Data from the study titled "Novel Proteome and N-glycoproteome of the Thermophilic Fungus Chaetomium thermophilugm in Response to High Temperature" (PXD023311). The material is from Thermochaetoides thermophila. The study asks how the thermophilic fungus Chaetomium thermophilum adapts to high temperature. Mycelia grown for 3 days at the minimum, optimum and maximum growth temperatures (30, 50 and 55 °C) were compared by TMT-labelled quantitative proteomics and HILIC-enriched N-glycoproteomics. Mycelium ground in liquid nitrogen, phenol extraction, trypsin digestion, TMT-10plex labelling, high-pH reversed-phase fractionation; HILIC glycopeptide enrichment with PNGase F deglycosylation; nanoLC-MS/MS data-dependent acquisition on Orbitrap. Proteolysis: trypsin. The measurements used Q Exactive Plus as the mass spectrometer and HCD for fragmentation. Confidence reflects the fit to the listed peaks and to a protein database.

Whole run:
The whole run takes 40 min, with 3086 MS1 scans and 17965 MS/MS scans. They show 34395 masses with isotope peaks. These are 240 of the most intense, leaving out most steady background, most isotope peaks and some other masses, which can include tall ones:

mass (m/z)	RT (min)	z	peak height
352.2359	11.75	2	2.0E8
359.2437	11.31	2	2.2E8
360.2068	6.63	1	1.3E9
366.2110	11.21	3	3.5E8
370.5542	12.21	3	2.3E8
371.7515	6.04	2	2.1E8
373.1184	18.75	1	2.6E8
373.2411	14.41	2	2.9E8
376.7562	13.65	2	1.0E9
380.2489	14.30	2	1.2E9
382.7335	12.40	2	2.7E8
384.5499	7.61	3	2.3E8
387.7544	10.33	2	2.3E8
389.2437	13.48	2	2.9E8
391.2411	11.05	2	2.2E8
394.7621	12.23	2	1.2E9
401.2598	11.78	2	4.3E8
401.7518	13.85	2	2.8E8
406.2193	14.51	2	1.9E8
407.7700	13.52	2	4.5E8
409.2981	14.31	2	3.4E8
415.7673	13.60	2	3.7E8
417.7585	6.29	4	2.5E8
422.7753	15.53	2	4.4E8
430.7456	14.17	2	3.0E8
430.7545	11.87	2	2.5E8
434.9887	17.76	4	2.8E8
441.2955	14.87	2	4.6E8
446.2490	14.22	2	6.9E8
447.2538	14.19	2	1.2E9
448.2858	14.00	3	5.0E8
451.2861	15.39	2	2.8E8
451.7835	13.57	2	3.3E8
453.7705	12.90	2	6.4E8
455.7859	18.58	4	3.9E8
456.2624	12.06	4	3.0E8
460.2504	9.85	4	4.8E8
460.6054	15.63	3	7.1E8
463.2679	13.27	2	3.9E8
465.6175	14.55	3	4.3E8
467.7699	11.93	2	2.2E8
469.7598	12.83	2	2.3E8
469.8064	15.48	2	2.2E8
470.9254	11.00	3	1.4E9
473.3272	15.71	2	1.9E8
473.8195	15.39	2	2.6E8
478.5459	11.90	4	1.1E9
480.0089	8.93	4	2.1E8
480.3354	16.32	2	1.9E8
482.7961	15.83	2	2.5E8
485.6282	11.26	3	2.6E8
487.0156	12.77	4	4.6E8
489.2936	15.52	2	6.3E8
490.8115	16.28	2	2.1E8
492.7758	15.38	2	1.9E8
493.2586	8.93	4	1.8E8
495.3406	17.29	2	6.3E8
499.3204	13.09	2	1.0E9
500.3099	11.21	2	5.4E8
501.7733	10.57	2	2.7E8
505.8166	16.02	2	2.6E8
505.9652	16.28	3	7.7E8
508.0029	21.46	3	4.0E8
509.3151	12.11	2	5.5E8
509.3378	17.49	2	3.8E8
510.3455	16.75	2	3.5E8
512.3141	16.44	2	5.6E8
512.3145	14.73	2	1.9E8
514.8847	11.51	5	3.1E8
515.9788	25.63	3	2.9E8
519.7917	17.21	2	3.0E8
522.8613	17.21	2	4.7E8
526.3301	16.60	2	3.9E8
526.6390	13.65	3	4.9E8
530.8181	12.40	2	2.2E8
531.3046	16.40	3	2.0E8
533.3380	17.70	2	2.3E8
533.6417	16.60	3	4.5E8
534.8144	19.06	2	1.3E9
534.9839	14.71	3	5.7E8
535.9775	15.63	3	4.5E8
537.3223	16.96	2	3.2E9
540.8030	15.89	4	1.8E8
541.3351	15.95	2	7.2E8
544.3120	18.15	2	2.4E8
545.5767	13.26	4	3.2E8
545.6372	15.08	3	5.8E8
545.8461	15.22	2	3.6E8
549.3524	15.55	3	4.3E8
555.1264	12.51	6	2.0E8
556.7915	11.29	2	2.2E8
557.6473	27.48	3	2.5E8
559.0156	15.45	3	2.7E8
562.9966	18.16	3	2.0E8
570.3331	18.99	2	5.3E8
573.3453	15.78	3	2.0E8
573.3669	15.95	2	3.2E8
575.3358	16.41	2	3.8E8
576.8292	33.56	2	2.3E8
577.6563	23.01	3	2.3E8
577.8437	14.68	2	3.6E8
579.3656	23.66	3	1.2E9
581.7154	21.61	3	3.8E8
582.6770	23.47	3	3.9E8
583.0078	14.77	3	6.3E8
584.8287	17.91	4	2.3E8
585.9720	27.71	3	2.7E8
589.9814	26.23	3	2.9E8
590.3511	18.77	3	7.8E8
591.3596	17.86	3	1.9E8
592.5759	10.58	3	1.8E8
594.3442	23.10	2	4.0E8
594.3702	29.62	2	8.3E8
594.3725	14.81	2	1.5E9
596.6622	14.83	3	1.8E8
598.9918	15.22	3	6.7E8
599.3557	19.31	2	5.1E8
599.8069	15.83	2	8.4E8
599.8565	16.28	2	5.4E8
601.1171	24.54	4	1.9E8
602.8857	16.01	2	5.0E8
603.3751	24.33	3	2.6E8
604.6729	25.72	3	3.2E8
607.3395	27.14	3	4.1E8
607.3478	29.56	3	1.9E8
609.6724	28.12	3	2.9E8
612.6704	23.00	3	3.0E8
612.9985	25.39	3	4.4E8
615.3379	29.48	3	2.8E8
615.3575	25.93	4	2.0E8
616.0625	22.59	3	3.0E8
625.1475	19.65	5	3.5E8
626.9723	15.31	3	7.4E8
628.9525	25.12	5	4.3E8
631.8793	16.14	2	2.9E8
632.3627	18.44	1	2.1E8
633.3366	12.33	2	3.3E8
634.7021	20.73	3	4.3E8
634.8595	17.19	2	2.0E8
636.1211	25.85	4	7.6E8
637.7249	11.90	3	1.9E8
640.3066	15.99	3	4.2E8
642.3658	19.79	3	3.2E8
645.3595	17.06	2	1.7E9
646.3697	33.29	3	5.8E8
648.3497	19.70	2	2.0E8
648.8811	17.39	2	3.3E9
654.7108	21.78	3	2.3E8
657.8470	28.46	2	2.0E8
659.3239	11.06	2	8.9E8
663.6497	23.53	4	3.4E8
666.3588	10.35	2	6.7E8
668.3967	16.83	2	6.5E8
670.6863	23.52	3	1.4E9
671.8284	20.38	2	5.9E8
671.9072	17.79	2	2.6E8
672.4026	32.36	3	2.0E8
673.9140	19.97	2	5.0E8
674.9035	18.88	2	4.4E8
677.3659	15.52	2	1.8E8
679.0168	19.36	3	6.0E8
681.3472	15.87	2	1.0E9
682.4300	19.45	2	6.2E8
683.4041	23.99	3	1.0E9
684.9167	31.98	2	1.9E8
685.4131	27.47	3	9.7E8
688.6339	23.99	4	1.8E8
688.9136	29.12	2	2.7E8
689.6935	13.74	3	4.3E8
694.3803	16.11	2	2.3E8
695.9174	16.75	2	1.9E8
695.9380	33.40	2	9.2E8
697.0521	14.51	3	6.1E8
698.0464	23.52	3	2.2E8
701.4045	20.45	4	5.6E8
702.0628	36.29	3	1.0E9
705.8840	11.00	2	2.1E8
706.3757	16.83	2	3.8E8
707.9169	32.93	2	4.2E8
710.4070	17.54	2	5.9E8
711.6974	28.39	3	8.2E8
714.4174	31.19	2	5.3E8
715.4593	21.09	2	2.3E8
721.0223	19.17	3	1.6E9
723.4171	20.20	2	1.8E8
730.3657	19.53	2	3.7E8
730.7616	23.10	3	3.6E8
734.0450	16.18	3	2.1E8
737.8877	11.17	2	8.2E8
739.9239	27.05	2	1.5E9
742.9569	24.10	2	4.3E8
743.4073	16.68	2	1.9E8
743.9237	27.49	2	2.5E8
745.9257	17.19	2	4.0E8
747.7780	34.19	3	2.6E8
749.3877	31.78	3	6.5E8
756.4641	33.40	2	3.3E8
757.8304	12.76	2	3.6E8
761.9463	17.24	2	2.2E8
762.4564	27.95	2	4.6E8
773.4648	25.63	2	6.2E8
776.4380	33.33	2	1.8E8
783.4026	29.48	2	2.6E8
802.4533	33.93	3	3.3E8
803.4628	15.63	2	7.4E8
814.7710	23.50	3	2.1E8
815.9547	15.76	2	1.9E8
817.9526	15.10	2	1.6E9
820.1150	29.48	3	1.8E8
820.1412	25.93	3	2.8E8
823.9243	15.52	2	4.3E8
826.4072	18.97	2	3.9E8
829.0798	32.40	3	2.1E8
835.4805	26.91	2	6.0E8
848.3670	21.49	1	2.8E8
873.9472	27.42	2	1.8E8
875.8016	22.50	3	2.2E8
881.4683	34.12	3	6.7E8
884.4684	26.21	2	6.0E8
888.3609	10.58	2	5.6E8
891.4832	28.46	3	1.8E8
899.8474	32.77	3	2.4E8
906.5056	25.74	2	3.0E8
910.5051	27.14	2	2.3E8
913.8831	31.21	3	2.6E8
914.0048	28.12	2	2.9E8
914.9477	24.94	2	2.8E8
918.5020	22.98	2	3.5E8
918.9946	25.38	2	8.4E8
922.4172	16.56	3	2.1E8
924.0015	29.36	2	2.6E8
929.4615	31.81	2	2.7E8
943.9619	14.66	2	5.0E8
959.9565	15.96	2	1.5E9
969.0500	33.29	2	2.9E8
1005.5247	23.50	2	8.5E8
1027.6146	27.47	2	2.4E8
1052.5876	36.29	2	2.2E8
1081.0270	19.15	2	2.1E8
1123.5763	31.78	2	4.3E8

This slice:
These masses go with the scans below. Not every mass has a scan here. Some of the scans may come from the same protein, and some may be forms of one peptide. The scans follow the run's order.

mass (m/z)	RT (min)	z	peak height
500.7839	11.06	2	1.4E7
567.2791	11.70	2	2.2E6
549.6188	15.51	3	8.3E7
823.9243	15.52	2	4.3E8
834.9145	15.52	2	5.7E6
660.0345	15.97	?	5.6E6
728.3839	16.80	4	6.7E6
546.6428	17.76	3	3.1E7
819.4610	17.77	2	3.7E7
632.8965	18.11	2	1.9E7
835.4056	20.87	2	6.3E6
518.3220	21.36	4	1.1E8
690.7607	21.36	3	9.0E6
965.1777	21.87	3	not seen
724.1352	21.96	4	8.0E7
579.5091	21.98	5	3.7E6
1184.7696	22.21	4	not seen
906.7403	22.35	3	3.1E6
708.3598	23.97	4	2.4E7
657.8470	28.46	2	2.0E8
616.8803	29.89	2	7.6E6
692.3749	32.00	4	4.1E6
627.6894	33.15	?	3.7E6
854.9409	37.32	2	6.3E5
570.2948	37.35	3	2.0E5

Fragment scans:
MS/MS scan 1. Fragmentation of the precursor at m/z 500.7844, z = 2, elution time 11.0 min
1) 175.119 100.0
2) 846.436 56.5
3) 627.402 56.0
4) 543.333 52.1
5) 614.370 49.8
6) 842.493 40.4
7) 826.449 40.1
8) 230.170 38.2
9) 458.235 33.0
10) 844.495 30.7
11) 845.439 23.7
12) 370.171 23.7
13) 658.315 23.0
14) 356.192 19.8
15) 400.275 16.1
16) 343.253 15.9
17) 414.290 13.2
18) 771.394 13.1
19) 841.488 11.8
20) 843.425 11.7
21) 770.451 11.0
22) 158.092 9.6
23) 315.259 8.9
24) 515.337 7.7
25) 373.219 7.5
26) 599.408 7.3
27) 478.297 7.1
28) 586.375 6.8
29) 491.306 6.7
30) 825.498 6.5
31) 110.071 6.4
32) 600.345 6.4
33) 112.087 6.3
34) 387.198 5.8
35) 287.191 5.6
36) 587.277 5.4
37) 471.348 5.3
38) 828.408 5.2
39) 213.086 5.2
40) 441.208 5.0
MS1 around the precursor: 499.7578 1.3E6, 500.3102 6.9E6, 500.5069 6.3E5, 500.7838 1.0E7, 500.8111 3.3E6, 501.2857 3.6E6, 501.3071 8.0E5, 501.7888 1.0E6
Fragment matches: {"175.119": "y(1)", "387.198": "y(3)", "458.235": "y(4)", "587.277": "y(5)", "658.315": "y(6)", "343.253": "b(1)", "414.290": "b(2)", "543.333": "b(3)", "614.370": "b(4)", "826.449": "b(6)", "158.092": "y(1)-NH3", "370.171": "y(3)-NH3", "441.208": "y(4)-NH3", "315.259": "a(1)", "515.337": "a(3)", "586.375": "a(4)", "213.086": "int(PD)", "112.087": "imm. R-NH3", "230.170": "whole tag"}
Peptide: (tmt)-LAEAPDR, probability 99%
From: Thiosulfate sulfurtransferase-like protein (CTHT_0029770, G0S8G2, Chaetomium thermophilum)

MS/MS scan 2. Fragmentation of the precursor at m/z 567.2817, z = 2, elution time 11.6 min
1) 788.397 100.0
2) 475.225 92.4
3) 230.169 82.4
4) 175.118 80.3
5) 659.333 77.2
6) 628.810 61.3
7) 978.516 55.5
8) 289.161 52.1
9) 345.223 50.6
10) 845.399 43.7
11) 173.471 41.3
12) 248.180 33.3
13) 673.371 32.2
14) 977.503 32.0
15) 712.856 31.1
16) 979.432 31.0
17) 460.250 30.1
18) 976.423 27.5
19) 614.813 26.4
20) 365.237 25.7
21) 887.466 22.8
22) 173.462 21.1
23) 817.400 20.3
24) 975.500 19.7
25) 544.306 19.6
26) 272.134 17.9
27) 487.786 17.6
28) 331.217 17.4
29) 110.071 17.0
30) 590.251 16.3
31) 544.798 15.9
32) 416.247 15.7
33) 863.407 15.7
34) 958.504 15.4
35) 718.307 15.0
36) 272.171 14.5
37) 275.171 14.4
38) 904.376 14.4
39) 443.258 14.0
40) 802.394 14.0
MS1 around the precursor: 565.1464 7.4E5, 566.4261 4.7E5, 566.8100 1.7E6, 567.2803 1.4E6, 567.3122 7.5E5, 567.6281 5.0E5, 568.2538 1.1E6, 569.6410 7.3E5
Fragment matches: {"175.118": "y(1)", "289.161": "y(2)", "475.225": "y(4)", "590.251": "y(5)", "718.307": "y(6)", "416.247": "b(1)", "544.306": "b(2)", "659.333": "b(3)", "845.399": "b(5)", "272.134": "y(2)-NH3", "817.400": "a(5)", "230.169": "whole tag"}
Peptide: (tmt)-WQN(deam)GENR, probability 99%
From: N-acetyltransferase domain-containing protein (CTHT_0074220, G0SI23, Chaetomium thermophilum)

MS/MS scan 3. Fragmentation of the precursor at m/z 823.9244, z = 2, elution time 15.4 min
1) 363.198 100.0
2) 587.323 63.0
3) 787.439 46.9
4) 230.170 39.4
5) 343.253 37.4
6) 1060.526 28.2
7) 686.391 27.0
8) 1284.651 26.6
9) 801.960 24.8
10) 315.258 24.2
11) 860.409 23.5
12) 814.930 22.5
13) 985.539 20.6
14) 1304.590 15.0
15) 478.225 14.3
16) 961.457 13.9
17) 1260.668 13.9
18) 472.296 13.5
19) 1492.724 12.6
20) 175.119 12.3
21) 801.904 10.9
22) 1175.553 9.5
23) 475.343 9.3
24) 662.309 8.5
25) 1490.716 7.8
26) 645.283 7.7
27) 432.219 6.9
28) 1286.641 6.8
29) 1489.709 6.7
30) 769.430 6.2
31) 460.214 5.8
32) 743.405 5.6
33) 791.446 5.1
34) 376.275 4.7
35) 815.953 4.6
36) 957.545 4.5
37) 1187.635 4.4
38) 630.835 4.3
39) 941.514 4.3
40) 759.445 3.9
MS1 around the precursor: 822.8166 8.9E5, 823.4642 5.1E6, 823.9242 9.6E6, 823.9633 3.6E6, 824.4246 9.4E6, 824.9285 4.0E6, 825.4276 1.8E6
Fragment matches: {"175.119": "y(1)", "363.198": "y(3)", "478.225": "y(4)", "662.309": "y(6)", "860.409": "y(8)", "961.457": "y(9)", "1060.526": "y(10)", "1175.553": "y(11)", "1304.590": "y(12)", "343.253": "b(1)", "472.296": "b(2)", "587.323": "b(3)", "686.391": "b(4)", "787.439": "b(5)", "985.539": "b(7)", "1284.651": "b(10)", "460.214": "y(4)-H2O", "645.283": "y(6)-NH3", "769.430": "b(5)-H2O", "315.258": "a(1)", "759.445": "a(5)", "957.545": "a(7)", "230.170": "whole tag"}
Peptide: (tmt)-IEDVTPTPSDSTR, probability 99%
From: 40S ribosomal protein S14-like protein (CTHT_0071230, G0SFL1, Chaetomium thermophilum)

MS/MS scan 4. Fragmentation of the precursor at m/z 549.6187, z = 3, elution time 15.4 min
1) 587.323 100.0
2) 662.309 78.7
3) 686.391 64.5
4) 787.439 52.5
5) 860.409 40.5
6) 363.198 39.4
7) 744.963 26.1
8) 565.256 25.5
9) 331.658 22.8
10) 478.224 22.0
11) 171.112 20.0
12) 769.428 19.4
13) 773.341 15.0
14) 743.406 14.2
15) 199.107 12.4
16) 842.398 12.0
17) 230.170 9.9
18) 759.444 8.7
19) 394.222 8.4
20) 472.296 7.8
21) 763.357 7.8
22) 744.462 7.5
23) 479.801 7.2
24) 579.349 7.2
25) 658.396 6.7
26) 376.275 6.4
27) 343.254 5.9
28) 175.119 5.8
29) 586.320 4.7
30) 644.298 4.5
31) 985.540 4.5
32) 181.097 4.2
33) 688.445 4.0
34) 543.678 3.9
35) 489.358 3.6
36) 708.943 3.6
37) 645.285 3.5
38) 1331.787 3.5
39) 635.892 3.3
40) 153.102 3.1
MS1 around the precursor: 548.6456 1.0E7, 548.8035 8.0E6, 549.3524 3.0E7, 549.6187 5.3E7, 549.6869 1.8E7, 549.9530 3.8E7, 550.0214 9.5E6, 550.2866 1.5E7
Same neutral mass as scan 3, in a different charge state and at about the same time. Shared peaks include that scan's b(4), b(5), b(7), y(1), y(3), y(4), y(6) and y(8).
Fragment matches: {"175.119": "y(1)", "363.198": "y(3)", "478.224": "y(4)", "565.256": "y(5)", "662.309": "y(6)", "331.658": "y(6)^2", "763.357": "y(7)", "860.409": "y(8)", "343.254": "b(1)", "472.296": "b(2)", "587.323": "b(3)", "686.391": "b(4)", "787.439": "b(5)", "985.540": "b(7)", "644.298": "y(6)-H2O", "645.285": "y(6)-NH3", "842.398": "y(8)-H2O", "769.428": "b(5)-H2O", "658.396": "a(4)", "759.444": "a(5)", "171.112": "int(TP-CO)", "181.097": "int(TP-H2O)", "199.107": "int(TP)", "230.170": "whole tag"}
Peptide: (tmt)-IEDVTPTPSDSTR, probability 99%
From: 40S ribosomal protein S14-like protein (CTHT_0071230, G0SFL1, Chaetomium thermophilum)

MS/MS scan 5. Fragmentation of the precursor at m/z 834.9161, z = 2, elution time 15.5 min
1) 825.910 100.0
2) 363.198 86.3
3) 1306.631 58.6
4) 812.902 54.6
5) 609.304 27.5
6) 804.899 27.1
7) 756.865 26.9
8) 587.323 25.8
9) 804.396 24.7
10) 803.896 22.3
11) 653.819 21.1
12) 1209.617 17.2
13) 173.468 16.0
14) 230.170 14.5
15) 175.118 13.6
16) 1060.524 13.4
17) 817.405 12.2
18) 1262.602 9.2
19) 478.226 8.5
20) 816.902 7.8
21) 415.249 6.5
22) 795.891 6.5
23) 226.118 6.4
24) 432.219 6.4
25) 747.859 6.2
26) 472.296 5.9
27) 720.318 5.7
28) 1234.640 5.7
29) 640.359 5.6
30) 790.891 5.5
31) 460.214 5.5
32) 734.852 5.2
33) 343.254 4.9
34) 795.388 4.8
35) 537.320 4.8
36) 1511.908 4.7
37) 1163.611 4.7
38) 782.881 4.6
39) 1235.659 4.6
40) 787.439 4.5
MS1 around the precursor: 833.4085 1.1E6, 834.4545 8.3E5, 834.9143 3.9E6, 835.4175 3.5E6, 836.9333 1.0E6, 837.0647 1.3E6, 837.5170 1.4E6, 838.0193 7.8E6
Against scan 4, the neutral mass is about 21.98 Da heavier. Shared peaks include that scan's b(1), b(2), y(1), y(3) and y(4). Shifted by that mass: scan 4's b(3) to 609.304.
Fragment matches: {"175.118": "y(1)", "363.198": "y(3)", "478.226": "y(4)", "1060.524": "y(10)", "343.254": "b(1)", "472.296": "b(2)", "609.304": "b(3)", "1306.631": "b(10)", "460.214": "y(4)-H2O", "825.910": "precursor-H2O^2", "230.170": "whole tag"}
Peptide: (tmt)-IEDVTPTPSDSTR with a sodium ion in place of a proton (+21.982 Da) (unlocalised), probability 90%
From: 40S ribosomal protein S14-like protein (CTHT_0071230, G0SFL1, Chaetomium thermophilum)

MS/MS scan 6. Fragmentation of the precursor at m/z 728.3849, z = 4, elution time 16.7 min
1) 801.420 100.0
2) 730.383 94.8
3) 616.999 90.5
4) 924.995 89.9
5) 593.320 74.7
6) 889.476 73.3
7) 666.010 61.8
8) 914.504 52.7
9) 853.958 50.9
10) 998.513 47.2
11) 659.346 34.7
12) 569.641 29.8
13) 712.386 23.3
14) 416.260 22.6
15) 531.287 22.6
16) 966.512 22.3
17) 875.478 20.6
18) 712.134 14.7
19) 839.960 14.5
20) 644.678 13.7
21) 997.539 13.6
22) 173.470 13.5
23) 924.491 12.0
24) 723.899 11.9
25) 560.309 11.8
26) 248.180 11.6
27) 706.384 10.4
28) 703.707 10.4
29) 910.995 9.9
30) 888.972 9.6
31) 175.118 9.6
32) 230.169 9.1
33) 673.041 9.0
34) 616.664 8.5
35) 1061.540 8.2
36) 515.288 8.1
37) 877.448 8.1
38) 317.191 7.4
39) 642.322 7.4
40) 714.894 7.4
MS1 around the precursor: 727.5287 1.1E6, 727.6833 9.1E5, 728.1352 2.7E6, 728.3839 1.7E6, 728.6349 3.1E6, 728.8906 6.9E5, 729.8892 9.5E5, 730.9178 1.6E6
Fragment matches: {"175.118": "y(1)", "317.191": "y(3)", "416.260": "y(4)", "531.287": "y(5)", "659.346": "y(6)", "730.383": "y(7)", "801.420": "y(8)", "914.504": "y(9)", "1061.540": "y(10)", "723.899": "b(9)^2", "515.288": "b(10)^3", "853.958": "b(11)^2", "569.641": "b(11)^3", "889.476": "b(12)^2", "593.320": "b(12)^3", "924.995": "b(13)^2", "616.999": "b(13)^3", "998.513": "b(14)^2", "666.010": "b(14)^3", "703.707": "b(15)^3", "642.322": "y(6)-NH3", "997.539": "y(10)-CH4SO", "714.894": "b(9)-H2O^2", "712.134": "precursor-CH4SO^4", "230.169": "whole tag", "712.386": "precursor-CH4SO^4+i"}
Peptide: (tmt)-VK(tmt)ADRDESSPYAAM(ox)LAAQDVAAR picked at isotope +1, probability 99%
From: 40S ribosomal protein S14-like protein (CTHT_0071230, G0SFL1, Chaetomium thermophilum)

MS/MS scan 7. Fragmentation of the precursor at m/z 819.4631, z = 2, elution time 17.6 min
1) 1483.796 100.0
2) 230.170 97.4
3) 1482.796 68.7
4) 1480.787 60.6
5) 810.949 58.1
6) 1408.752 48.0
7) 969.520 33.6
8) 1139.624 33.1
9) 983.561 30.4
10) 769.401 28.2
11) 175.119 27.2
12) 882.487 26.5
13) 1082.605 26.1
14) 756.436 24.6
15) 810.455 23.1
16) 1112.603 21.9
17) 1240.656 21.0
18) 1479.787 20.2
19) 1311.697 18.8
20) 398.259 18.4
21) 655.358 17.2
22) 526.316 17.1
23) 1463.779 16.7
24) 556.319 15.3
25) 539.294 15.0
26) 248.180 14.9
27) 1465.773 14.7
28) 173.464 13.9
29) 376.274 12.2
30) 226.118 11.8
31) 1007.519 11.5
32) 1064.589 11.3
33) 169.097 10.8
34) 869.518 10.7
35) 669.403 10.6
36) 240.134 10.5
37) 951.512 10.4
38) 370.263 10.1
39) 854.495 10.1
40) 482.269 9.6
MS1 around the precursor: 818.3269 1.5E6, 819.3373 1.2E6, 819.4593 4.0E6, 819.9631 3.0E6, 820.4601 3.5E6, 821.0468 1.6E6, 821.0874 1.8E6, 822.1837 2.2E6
Fragment matches: {"175.119": "y(1)", "556.319": "y(5)", "669.403": "y(6)", "756.436": "y(7)", "869.518": "y(8)", "983.561": "y(9)", "1112.603": "y(10)", "1240.656": "y(11)", "1311.697": "y(12)", "398.259": "b(2)", "526.316": "b(3)", "655.358": "b(4)", "769.401": "b(5)", "882.487": "b(6)", "969.520": "b(7)", "1082.605": "b(8)", "1139.624": "b(9)", "482.269": "y(4)-NH3", "539.294": "y(5)-NH3", "951.512": "b(7)-H2O", "1064.589": "b(8)-H2O", "370.263": "a(2)", "854.495": "a(6)", "810.455": "precursor-H2O^2", "810.949": "precursor-NH3^2", "226.118": "int(PQ)", "230.170": "whole tag"}
Peptide: (tmt)-PAQENISLGPQVR, probability 99%
From: 40S ribosomal protein S14-like protein (CTHT_0071230, G0SFL1, Chaetomium thermophilum)

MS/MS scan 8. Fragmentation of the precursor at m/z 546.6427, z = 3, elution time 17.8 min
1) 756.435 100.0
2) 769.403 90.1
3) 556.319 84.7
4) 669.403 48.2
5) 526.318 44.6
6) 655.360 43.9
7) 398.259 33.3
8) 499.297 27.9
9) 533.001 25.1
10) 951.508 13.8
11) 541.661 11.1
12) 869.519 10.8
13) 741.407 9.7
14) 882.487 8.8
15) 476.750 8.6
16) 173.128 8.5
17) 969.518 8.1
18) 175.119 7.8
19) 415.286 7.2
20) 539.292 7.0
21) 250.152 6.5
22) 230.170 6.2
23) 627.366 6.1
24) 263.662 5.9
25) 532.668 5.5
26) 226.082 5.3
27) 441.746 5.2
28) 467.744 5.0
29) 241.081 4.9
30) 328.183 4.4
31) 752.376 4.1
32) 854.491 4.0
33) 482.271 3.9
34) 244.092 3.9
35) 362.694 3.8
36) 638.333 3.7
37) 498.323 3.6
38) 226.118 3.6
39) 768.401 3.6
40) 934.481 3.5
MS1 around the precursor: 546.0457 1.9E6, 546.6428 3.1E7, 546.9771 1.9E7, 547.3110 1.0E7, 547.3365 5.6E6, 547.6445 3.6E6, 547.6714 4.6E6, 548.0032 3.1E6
Same neutral mass as scan 7, in a different charge state and at about the same time. Recurring here: that scan's b(5), b(6), b(7), y(1), y(5), y(6), y(7) and y(8).
Fragment matches: {"175.119": "y(1)", "499.297": "y(4)", "250.152": "y(4)^2", "556.319": "y(5)", "669.403": "y(6)", "756.435": "y(7)", "869.519": "y(8)", "398.259": "b(2)", "526.318": "b(3)", "655.360": "b(4)", "769.403": "b(5)", "882.487": "b(6)", "969.518": "b(7)", "482.271": "y(4)-NH3", "539.292": "y(5)-NH3", "638.333": "b(4)-NH3", "752.376": "b(5)-NH3", "951.508": "b(7)-H2O", "498.323": "a(3)", "627.366": "a(4)", "741.407": "a(5)", "854.491": "a(6)", "226.082": "int(EN-H2O)", "226.118": "int(PQ)", "244.092": "int(EN)", "230.170": "whole tag"}
Peptide: (tmt)-PAQENISLGPQVR, probability 99%
From: 40S ribosomal protein S14-like protein (CTHT_0071230, G0SFL1, Chaetomium thermophilum)

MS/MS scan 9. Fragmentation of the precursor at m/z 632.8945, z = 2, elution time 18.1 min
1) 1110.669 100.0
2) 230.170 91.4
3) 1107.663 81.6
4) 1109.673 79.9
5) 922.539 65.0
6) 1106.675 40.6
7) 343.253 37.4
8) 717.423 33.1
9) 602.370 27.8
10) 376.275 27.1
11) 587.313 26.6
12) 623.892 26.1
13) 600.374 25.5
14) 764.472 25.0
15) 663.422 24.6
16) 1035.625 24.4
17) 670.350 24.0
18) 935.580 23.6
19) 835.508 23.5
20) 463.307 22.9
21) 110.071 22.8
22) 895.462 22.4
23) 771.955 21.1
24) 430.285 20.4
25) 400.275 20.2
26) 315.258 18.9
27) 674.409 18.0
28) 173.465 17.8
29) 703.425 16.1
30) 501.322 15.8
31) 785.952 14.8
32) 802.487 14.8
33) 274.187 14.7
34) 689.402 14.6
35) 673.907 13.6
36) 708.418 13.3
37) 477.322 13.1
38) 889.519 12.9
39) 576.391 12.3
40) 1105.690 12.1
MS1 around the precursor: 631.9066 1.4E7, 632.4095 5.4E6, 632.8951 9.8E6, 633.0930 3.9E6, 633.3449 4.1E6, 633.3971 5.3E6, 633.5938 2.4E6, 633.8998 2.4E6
Fragment matches: {"376.275": "y(1)", "463.307": "y(2)", "576.391": "y(3)", "663.422": "y(4)", "764.472": "y(5)", "835.508": "y(6)", "922.539": "y(7)", "343.253": "b(1)", "430.285": "b(2)", "501.322": "b(3)", "602.370": "b(4)", "689.402": "b(5)", "802.487": "b(6)", "889.519": "b(7)", "315.258": "a(1)", "623.892": "precursor-H2O^2", "230.170": "whole tag"}
Peptide: (tmt)-LSATSLSK(tmt), probability 99%
From: Phosphoprotein phosphatase-like protein (CTHT_0035490, G0S6T1, Chaetomium thermophilum)

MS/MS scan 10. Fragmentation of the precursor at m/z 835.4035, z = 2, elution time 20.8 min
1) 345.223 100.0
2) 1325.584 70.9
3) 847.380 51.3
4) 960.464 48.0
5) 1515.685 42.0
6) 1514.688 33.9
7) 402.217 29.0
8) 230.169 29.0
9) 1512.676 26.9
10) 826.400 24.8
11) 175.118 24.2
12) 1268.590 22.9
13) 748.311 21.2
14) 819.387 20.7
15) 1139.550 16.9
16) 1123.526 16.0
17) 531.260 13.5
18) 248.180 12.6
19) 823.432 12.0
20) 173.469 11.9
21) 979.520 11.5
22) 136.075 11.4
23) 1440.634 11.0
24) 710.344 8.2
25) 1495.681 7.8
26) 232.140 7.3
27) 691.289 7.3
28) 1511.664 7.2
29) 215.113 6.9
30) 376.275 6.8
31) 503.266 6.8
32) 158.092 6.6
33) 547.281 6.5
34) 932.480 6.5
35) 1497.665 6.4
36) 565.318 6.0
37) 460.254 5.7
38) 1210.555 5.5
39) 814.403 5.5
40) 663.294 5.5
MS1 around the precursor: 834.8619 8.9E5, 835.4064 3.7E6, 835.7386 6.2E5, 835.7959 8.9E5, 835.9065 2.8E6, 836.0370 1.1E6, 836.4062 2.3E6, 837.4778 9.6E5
Fragment matches: {"175.118": "y(1)", "232.140": "y(2)", "345.223": "y(3)", "460.254": "y(4)", "547.281": "y(5)", "710.344": "y(6)", "823.432": "y(7)", "979.520": "y(9)", "1139.550": "y(10)", "1268.590": "y(11)", "402.217": "b(2)", "531.260": "b(3)", "691.289": "b(4)", "748.311": "b(5)", "847.380": "b(6)", "960.464": "b(7)", "1123.526": "b(8)", "1210.555": "b(9)", "1325.584": "b(10)", "1495.681": "b(12)", "158.092": "y(1)-NH3", "215.113": "y(2)-NH3", "503.266": "a(3)", "663.294": "a(4)", "819.387": "a(6)", "826.400": "precursor-H2O^2", "136.075": "imm. Y", "230.169": "whole tag"}
Peptide: (tmt)-GDEC(cam)GVLYSDIGR, probability 99%
From: N-acetyltransferase domain-containing protein (CTHT_0074220, G0SI23, Chaetomium thermophilum)

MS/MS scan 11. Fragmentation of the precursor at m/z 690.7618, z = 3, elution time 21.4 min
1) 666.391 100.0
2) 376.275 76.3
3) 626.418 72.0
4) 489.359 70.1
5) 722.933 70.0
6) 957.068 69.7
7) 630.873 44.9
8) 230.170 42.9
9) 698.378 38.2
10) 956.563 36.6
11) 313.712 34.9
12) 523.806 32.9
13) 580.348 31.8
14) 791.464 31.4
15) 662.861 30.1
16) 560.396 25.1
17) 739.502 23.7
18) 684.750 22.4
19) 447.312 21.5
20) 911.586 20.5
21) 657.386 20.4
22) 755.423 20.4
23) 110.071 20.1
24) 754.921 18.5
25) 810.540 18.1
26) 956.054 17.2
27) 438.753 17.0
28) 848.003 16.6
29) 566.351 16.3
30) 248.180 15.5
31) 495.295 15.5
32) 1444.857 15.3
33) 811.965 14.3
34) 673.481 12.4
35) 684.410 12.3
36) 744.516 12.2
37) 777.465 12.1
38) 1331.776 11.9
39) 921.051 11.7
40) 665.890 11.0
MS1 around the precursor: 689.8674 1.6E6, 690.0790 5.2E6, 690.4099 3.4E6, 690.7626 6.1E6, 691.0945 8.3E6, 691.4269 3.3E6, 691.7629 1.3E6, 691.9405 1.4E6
Fragment matches: {"376.275": "y(1)", "489.359": "y(2)", "626.418": "y(3)", "313.712": "y(3)^2", "739.502": "y(4)", "810.540": "y(5)", "911.586": "y(6)", "438.753": "b(3)^2", "495.295": "b(4)^2", "523.806": "b(5)^2", "580.348": "b(6)^2", "630.873": "b(7)^2", "1331.776": "b(8)", "666.391": "b(8)^2", "1444.857": "b(9)", "722.933": "b(9)^2", "791.464": "b(10)^2", "848.003": "b(11)^2", "657.386": "b(8)-H2O^2", "110.071": "imm. H", "230.170": "whole tag"}
Peptide: (tmt)-C(cam)K(tmt)ELGITALHIK(tmt), probability 99%
From: 40S ribosomal protein S14-like protein (CTHT_0071230, G0SFL1, Chaetomium thermophilum)

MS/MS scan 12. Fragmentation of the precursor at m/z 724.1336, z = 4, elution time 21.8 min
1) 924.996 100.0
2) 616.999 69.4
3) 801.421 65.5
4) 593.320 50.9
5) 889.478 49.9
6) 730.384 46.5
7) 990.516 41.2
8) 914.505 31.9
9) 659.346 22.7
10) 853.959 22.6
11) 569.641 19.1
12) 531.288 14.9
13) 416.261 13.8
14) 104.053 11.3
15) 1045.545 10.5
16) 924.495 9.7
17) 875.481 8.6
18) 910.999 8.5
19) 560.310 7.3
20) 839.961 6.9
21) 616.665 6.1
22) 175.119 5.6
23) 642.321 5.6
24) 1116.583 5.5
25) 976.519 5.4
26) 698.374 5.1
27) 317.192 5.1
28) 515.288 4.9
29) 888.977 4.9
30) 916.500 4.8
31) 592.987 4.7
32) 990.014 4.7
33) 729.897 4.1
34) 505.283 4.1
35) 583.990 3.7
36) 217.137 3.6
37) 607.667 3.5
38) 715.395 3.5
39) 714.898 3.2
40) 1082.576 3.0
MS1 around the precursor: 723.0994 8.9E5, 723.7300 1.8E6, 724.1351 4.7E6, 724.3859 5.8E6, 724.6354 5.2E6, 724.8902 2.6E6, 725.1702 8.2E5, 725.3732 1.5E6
Fragment matches: {"175.119": "y(1)", "317.192": "y(3)", "416.261": "y(4)", "531.288": "y(5)", "659.346": "y(6)", "730.384": "y(7)", "801.421": "y(8)", "914.505": "y(9)", "1045.545": "y(10)", "1116.583": "y(11)", "515.288": "b(10)^3", "853.959": "b(11)^2", "569.641": "b(11)^3", "889.478": "b(12)^2", "593.320": "b(12)^3", "924.996": "b(13)^2", "616.999": "b(13)^3", "990.516": "b(14)^2", "698.374": "b(15)^3", "1082.576": "b(16)^2", "642.321": "y(6)-NH3", "714.898": "b(9)-H2O^2", "104.053": "imm. M", "715.395": "b(9)-H2O^2+i"}
Peptide: (tmt)-VK(tmt)ADRDESSPYAAMLAAQDVAAR, probability 99%
From: 40S ribosomal protein S14-like protein (CTHT_0071230, G0SFL1, Chaetomium thermophilum)

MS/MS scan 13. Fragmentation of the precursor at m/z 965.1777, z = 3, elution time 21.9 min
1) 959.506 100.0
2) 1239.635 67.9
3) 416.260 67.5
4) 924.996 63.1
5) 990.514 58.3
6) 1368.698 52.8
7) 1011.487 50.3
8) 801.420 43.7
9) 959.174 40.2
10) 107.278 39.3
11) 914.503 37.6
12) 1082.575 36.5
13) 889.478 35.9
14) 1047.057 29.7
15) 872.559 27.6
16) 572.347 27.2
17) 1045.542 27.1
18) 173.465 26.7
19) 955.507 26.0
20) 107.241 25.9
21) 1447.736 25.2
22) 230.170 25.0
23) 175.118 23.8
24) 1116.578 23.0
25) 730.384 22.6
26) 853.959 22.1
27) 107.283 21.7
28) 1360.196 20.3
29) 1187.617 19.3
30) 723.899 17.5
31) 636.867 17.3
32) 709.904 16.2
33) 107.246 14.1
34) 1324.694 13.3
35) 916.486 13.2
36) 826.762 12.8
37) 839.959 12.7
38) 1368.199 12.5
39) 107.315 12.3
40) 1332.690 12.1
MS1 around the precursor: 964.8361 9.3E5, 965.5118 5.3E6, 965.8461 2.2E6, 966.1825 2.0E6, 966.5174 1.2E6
The same neutral mass as scan 12, in a different charge state and at about the same time. Recurring here: that scan's b(16)^2, y(1), y(4), y(7), y(8), y(9), y(10) and y(11).
Fragment matches: {"175.118": "y(1)", "416.260": "y(4)", "730.384": "y(7)", "801.420": "y(8)", "914.503": "y(9)", "1045.542": "y(10)", "1116.578": "y(11)", "1187.617": "y(12)", "1447.736": "y(14)", "1011.487": "y(19)^2", "872.559": "b(4)", "572.347": "b(6)^2", "636.867": "b(7)^2", "723.899": "b(9)^2", "853.959": "b(11)^2", "889.478": "b(12)^2", "924.996": "b(13)^2", "990.514": "b(14)^2", "1047.057": "b(15)^2", "1082.575": "b(16)^2", "1239.635": "b(19)^2", "1324.694": "b(21)^2", "1360.196": "b(22)^2", "916.486": "b(13)-NH3^2", "959.174": "precursor-H2O^3", "959.506": "precursor-NH3^3", "230.170": "whole tag"}
Peptide: (tmt)-VK(tmt)ADRDESSPYAAMLAAQDVAAR, probability 99%
From: 40S ribosomal protein S14-like protein (CTHT_0071230, G0SFL1, Chaetomium thermophilum)

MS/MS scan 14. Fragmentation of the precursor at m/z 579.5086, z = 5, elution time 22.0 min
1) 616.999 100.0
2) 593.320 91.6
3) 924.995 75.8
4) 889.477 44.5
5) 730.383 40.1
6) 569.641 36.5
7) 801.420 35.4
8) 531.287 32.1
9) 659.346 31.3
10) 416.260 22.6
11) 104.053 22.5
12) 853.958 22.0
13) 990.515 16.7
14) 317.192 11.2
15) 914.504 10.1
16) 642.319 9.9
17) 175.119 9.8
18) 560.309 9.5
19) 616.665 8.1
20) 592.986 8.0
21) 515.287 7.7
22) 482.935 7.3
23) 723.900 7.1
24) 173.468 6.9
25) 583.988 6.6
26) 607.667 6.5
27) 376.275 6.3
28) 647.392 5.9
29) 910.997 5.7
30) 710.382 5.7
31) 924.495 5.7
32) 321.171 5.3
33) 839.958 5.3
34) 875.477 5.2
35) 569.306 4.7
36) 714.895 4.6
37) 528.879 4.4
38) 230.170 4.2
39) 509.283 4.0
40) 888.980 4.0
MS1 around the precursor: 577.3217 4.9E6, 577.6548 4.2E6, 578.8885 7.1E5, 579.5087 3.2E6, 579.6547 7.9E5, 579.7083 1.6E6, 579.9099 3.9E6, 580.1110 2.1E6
Same neutral mass as scan 12, in a different charge state and at about the same time. The peaks in common include that scan's y(1), y(3), y(4), y(5), y(6), y(7), y(8) and y(9).
Fragment matches: {"175.119": "y(1)", "317.192": "y(3)", "416.260": "y(4)", "531.287": "y(5)", "659.346": "y(6)", "730.383": "y(7)", "801.420": "y(8)", "914.504": "y(9)", "723.900": "b(9)^2", "482.935": "b(9)^3", "515.287": "b(10)^3", "853.958": "b(11)^2", "569.641": "b(11)^3", "889.477": "b(12)^2", "593.320": "b(12)^3", "924.995": "b(13)^2", "616.999": "b(13)^3", "990.515": "b(14)^2", "642.319": "y(6)-NH3", "321.171": "y(6)-H2O^2", "714.895": "b(9)-H2O^2", "104.053": "imm. M", "230.170": "whole tag"}
Peptide: (tmt)-VK(tmt)ADRDESSPYAAMLAAQDVAAR, probability 99%
From: 40S ribosomal protein S14-like protein (CTHT_0071230, G0SFL1, Chaetomium thermophilum)

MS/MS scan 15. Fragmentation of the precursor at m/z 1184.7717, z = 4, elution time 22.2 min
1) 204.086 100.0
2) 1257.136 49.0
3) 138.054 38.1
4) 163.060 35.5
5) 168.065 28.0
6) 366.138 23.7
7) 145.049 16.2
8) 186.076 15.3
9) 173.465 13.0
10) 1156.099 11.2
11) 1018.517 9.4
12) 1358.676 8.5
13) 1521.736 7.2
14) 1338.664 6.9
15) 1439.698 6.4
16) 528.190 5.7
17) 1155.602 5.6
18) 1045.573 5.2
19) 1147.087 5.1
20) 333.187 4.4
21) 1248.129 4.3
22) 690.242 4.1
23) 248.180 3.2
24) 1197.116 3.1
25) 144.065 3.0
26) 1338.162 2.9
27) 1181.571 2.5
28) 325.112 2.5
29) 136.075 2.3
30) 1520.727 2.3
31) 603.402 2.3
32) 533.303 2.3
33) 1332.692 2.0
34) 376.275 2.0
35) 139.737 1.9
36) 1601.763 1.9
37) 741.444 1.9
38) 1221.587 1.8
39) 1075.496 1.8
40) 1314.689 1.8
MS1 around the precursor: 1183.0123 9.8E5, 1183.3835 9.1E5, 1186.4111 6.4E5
Fragment matches: nothing assigned
Peptide: unknown

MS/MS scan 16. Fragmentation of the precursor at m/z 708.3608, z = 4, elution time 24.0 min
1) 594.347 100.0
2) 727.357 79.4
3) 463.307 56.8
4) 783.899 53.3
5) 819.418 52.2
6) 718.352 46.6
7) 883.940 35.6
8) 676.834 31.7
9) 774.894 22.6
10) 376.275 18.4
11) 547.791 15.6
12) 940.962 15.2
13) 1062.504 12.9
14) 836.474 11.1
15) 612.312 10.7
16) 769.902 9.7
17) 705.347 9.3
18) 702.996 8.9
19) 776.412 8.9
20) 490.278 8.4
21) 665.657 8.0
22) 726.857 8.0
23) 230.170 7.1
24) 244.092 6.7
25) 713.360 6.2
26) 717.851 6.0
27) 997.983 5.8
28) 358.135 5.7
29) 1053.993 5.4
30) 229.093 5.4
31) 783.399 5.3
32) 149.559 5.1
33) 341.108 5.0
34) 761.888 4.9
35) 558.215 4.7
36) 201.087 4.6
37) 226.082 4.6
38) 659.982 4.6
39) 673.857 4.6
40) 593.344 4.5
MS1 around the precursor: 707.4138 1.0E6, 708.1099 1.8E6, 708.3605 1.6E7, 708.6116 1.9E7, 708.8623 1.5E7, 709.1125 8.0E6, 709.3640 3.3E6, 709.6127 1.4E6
Fragment matches: nothing assigned
Peptide: unassigned

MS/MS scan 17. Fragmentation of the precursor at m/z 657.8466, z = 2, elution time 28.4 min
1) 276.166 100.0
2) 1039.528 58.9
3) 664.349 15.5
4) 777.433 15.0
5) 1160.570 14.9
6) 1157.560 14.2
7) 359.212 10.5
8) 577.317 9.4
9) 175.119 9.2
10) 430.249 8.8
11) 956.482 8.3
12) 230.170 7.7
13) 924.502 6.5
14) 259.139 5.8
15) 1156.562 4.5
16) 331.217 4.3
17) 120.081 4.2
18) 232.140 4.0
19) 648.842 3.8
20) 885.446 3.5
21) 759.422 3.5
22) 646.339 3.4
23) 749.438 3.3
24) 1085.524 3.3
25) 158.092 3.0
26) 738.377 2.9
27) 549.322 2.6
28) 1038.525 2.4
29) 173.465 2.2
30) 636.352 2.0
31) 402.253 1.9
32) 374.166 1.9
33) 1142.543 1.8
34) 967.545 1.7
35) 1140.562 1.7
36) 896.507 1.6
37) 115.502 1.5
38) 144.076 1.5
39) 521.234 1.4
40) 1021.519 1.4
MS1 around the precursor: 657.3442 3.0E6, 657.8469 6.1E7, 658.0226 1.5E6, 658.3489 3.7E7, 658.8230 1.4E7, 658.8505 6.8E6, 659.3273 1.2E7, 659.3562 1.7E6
Fragment matches: {"175.119": "y(1)", "276.166": "y(2)", "738.377": "y(6)", "885.446": "y(7)", "956.482": "y(8)", "359.212": "b(1)", "430.249": "b(2)", "577.317": "b(3)", "664.349": "b(4)", "777.433": "b(5)", "924.502": "b(6)", "1039.528": "b(7)", "158.092": "y(1)-NH3", "259.139": "y(2)-NH3", "374.166": "y(3)-NH3", "521.234": "y(4)-NH3", "646.339": "b(4)-H2O", "759.422": "b(5)-H2O", "1021.519": "b(7)-H2O", "331.217": "a(1)", "402.253": "a(2)", "549.322": "a(3)", "636.352": "a(4)", "749.438": "a(5)", "896.507": "a(6)", "648.842": "precursor-H2O^2", "120.081": "imm. F", "230.170": "whole tag"}
Peptide: (tmt)-EAFSLFDTR, probability 99%
From: Calmodulin (CTHT_0036700, G0S7L0, Chaetomium thermophilum)

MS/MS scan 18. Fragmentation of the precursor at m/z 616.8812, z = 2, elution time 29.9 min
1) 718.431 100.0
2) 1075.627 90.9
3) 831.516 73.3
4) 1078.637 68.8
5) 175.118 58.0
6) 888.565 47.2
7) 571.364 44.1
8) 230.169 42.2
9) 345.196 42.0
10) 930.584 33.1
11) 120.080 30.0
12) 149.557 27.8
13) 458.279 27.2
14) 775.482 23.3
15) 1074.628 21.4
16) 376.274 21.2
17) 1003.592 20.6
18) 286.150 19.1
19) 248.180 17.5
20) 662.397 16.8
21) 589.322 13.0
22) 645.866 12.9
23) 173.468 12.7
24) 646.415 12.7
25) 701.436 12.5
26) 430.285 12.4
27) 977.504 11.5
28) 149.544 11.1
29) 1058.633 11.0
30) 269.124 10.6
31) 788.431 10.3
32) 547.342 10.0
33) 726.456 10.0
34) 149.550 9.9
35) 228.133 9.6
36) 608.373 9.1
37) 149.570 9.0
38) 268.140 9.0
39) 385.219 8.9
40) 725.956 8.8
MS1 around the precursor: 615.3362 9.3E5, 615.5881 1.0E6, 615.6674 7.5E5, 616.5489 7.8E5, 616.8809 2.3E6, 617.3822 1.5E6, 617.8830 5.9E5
Fragment matches: {"175.118": "y(1)", "662.397": "y(5)", "775.482": "y(6)", "888.565": "y(7)", "345.196": "b(1)", "458.279": "b(2)", "571.364": "b(3)", "718.431": "b(4)", "831.516": "b(5)", "930.584": "b(6)", "1058.633": "b(7)", "286.150": "y(2)-NH3", "385.219": "y(3)-NH3", "430.285": "a(2)", "608.373": "precursor-NH3^2", "228.133": "int(VQ)", "120.080": "imm. F", "230.169": "whole tag"}
Peptide: (tmt)-DILFIVQR, probability 99%
From: SWR1-complex protein 3 domain-containing protein (CTHT_0018040, G0S2Q0, Chaetomium thermophilum)

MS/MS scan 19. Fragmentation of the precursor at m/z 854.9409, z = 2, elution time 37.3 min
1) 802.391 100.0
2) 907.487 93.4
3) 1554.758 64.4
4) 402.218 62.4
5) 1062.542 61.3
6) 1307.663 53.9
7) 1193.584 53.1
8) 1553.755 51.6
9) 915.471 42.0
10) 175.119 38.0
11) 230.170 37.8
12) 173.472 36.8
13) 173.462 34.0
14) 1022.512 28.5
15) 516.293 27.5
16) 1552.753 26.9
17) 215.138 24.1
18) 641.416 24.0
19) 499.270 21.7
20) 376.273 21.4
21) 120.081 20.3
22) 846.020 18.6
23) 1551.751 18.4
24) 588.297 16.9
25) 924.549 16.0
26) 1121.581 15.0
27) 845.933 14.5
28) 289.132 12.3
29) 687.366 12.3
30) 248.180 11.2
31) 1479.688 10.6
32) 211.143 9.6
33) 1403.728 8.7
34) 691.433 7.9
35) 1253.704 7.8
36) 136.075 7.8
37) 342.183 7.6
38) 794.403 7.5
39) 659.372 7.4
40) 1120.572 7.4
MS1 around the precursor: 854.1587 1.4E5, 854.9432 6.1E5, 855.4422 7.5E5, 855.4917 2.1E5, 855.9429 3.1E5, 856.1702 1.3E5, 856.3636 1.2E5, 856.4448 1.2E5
Fragment matches: {"175.119": "y(1)", "516.293": "y(4)", "794.403": "y(6)", "907.487": "y(7)", "1022.512": "y(8)", "1121.581": "y(9)", "1307.663": "y(10)", "402.218": "b(2)", "588.297": "b(3)", "687.366": "b(4)", "802.391": "b(5)", "915.471": "b(6)", "1062.542": "b(7)", "1193.584": "b(8)", "1403.728": "b(10)", "289.132": "y(2)-NH3", "499.270": "y(4)-NH3", "659.372": "a(4)", "845.933": "precursor-H2O^2", "211.143": "int(PL)", "342.183": "int(MPL)", "120.081": "imm. F", "230.170": "whole tag"}
Peptide: (tmt)-GDWVDLFMPLMR, probability 99%
From: Protein kinase domain-containing protein (CTHT_0000840, G0RYW7, Chaetomium thermophilum)

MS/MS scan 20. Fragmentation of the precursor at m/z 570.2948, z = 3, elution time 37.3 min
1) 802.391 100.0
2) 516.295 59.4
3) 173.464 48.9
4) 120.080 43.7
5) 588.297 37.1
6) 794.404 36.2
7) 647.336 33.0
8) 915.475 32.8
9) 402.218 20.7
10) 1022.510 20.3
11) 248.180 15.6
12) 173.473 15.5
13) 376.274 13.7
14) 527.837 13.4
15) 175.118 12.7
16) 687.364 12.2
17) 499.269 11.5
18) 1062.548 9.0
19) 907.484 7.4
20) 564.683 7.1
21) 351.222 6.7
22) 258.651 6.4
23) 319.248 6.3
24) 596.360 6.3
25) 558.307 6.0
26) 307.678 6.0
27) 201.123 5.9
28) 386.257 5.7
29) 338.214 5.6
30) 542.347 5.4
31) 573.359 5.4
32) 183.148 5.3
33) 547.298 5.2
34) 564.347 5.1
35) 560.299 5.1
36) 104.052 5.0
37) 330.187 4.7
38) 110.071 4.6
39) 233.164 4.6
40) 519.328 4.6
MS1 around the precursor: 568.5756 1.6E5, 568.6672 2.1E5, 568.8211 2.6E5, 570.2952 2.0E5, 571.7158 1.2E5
Same neutral mass as scan 19, at another charge and at about the same time. The peaks in common include that scan's b(5), b(6), b(7), y(1), y(4), y(6), y(7) and y(8).
Fragment matches: {"175.118": "y(1)", "516.295": "y(4)", "258.651": "y(4)^2", "647.336": "y(5)", "794.404": "y(6)", "907.484": "y(7)", "1022.510": "y(8)", "402.218": "b(2)", "588.297": "b(3)", "687.364": "b(4)", "802.391": "b(5)", "915.475": "b(6)", "1062.548": "b(7)", "499.269": "y(4)-NH3", "560.299": "a(3)", "104.052": "imm. M", "120.080": "imm. F"}
Peptide: (tmt)-GDWVDLFMPLMR, probability 99%
From: Protein kinase domain-containing protein (CTHT_0000840, G0RYW7, Chaetomium thermophilum)

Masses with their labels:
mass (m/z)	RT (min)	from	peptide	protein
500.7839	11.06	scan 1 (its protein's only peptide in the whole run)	(tmt)-LAEAPDR	Thiosulfate sulfurtransferase-like protein (G0S8G2) (rests on one peptide)
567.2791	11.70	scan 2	(tmt)-WQN(deam)GENR	N-acetyltransferase domain-containing protein (G0SI23)
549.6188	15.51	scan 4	(tmt)-IEDVTPTPSDSTR	40S ribosomal protein S14-like protein (G0SFL1)
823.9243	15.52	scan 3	(tmt)-IEDVTPTPSDSTR	40S ribosomal protein S14-like protein (G0SFL1)
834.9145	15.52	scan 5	(tmt)-IEDVTPTPSDSTR + a sodium ion in place of a proton (+21.982 Da) (site open)	40S ribosomal protein S14-like protein (G0SFL1)
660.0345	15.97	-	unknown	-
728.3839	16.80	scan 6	(tmt)-VK(tmt)ADRDESSPYAAM(ox)LAAQDVAAR picked at isotope +1	40S ribosomal protein S14-like protein (G0SFL1)
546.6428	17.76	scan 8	(tmt)-PAQENISLGPQVR	40S ribosomal protein S14-like protein (G0SFL1)
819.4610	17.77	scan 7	(tmt)-PAQENISLGPQVR	40S ribosomal protein S14-like protein (G0SFL1)
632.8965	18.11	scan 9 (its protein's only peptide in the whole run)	(tmt)-LSATSLSK(tmt)	Phosphoprotein phosphatase-like protein (G0S6T1) (rests on one peptide)
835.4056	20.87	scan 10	(tmt)-GDEC(cam)GVLYSDIGR	N-acetyltransferase domain-containing protein (G0SI23)
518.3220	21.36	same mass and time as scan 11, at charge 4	(tmt)-C(cam)K(tmt)ELGITALHIK(tmt)	40S ribosomal protein S14-like protein (G0SFL1)
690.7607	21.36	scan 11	(tmt)-C(cam)K(tmt)ELGITALHIK(tmt)	40S ribosomal protein S14-like protein (G0SFL1)
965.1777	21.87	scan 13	(tmt)-VK(tmt)ADRDESSPYAAMLAAQDVAAR	40S ribosomal protein S14-like protein (G0SFL1)
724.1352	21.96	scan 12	(tmt)-VK(tmt)ADRDESSPYAAMLAAQDVAAR	40S ribosomal protein S14-like protein (G0SFL1)
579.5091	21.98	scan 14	(tmt)-VK(tmt)ADRDESSPYAAMLAAQDVAAR	40S ribosomal protein S14-like protein (G0SFL1)
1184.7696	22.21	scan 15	unknown	-
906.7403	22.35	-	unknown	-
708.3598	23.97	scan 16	unknown	-
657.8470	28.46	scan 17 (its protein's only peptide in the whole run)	(tmt)-EAFSLFDTR	Calmodulin (G0S7L0) (rests on one peptide)
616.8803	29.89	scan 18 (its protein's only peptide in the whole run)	(tmt)-DILFIVQR	SWR1-complex protein 3 domain-containing protein (G0S2Q0) (rests on one peptide)
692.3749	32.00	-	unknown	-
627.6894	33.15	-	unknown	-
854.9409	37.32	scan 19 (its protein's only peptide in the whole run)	(tmt)-GDWVDLFMPLMR	Protein kinase domain-containing protein (G0RYW7) (rests on one peptide)
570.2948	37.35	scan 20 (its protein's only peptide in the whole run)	(tmt)-GDWVDLFMPLMR	Protein kinase domain-containing protein (G0RYW7) (rests on one peptide)

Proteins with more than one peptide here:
- Scans 2 and 10: 2 peptides of N-acetyltransferase domain-containing protein (CTHT_0074220, G0SI23, Chaetomium thermophilum). These scans cover residues 145-157 and 357-363 of its 376 residues.
- Scans 3, 4, 5, 6, 7, 8, 11, 12, 13 and 14: 4 peptides of 40S ribosomal protein S14-like protein (CTHT_0071230, G0SFL1, Chaetomium thermophilum). These scans cover residues 9-21, 61-95 and 128-140 of its 150 residues.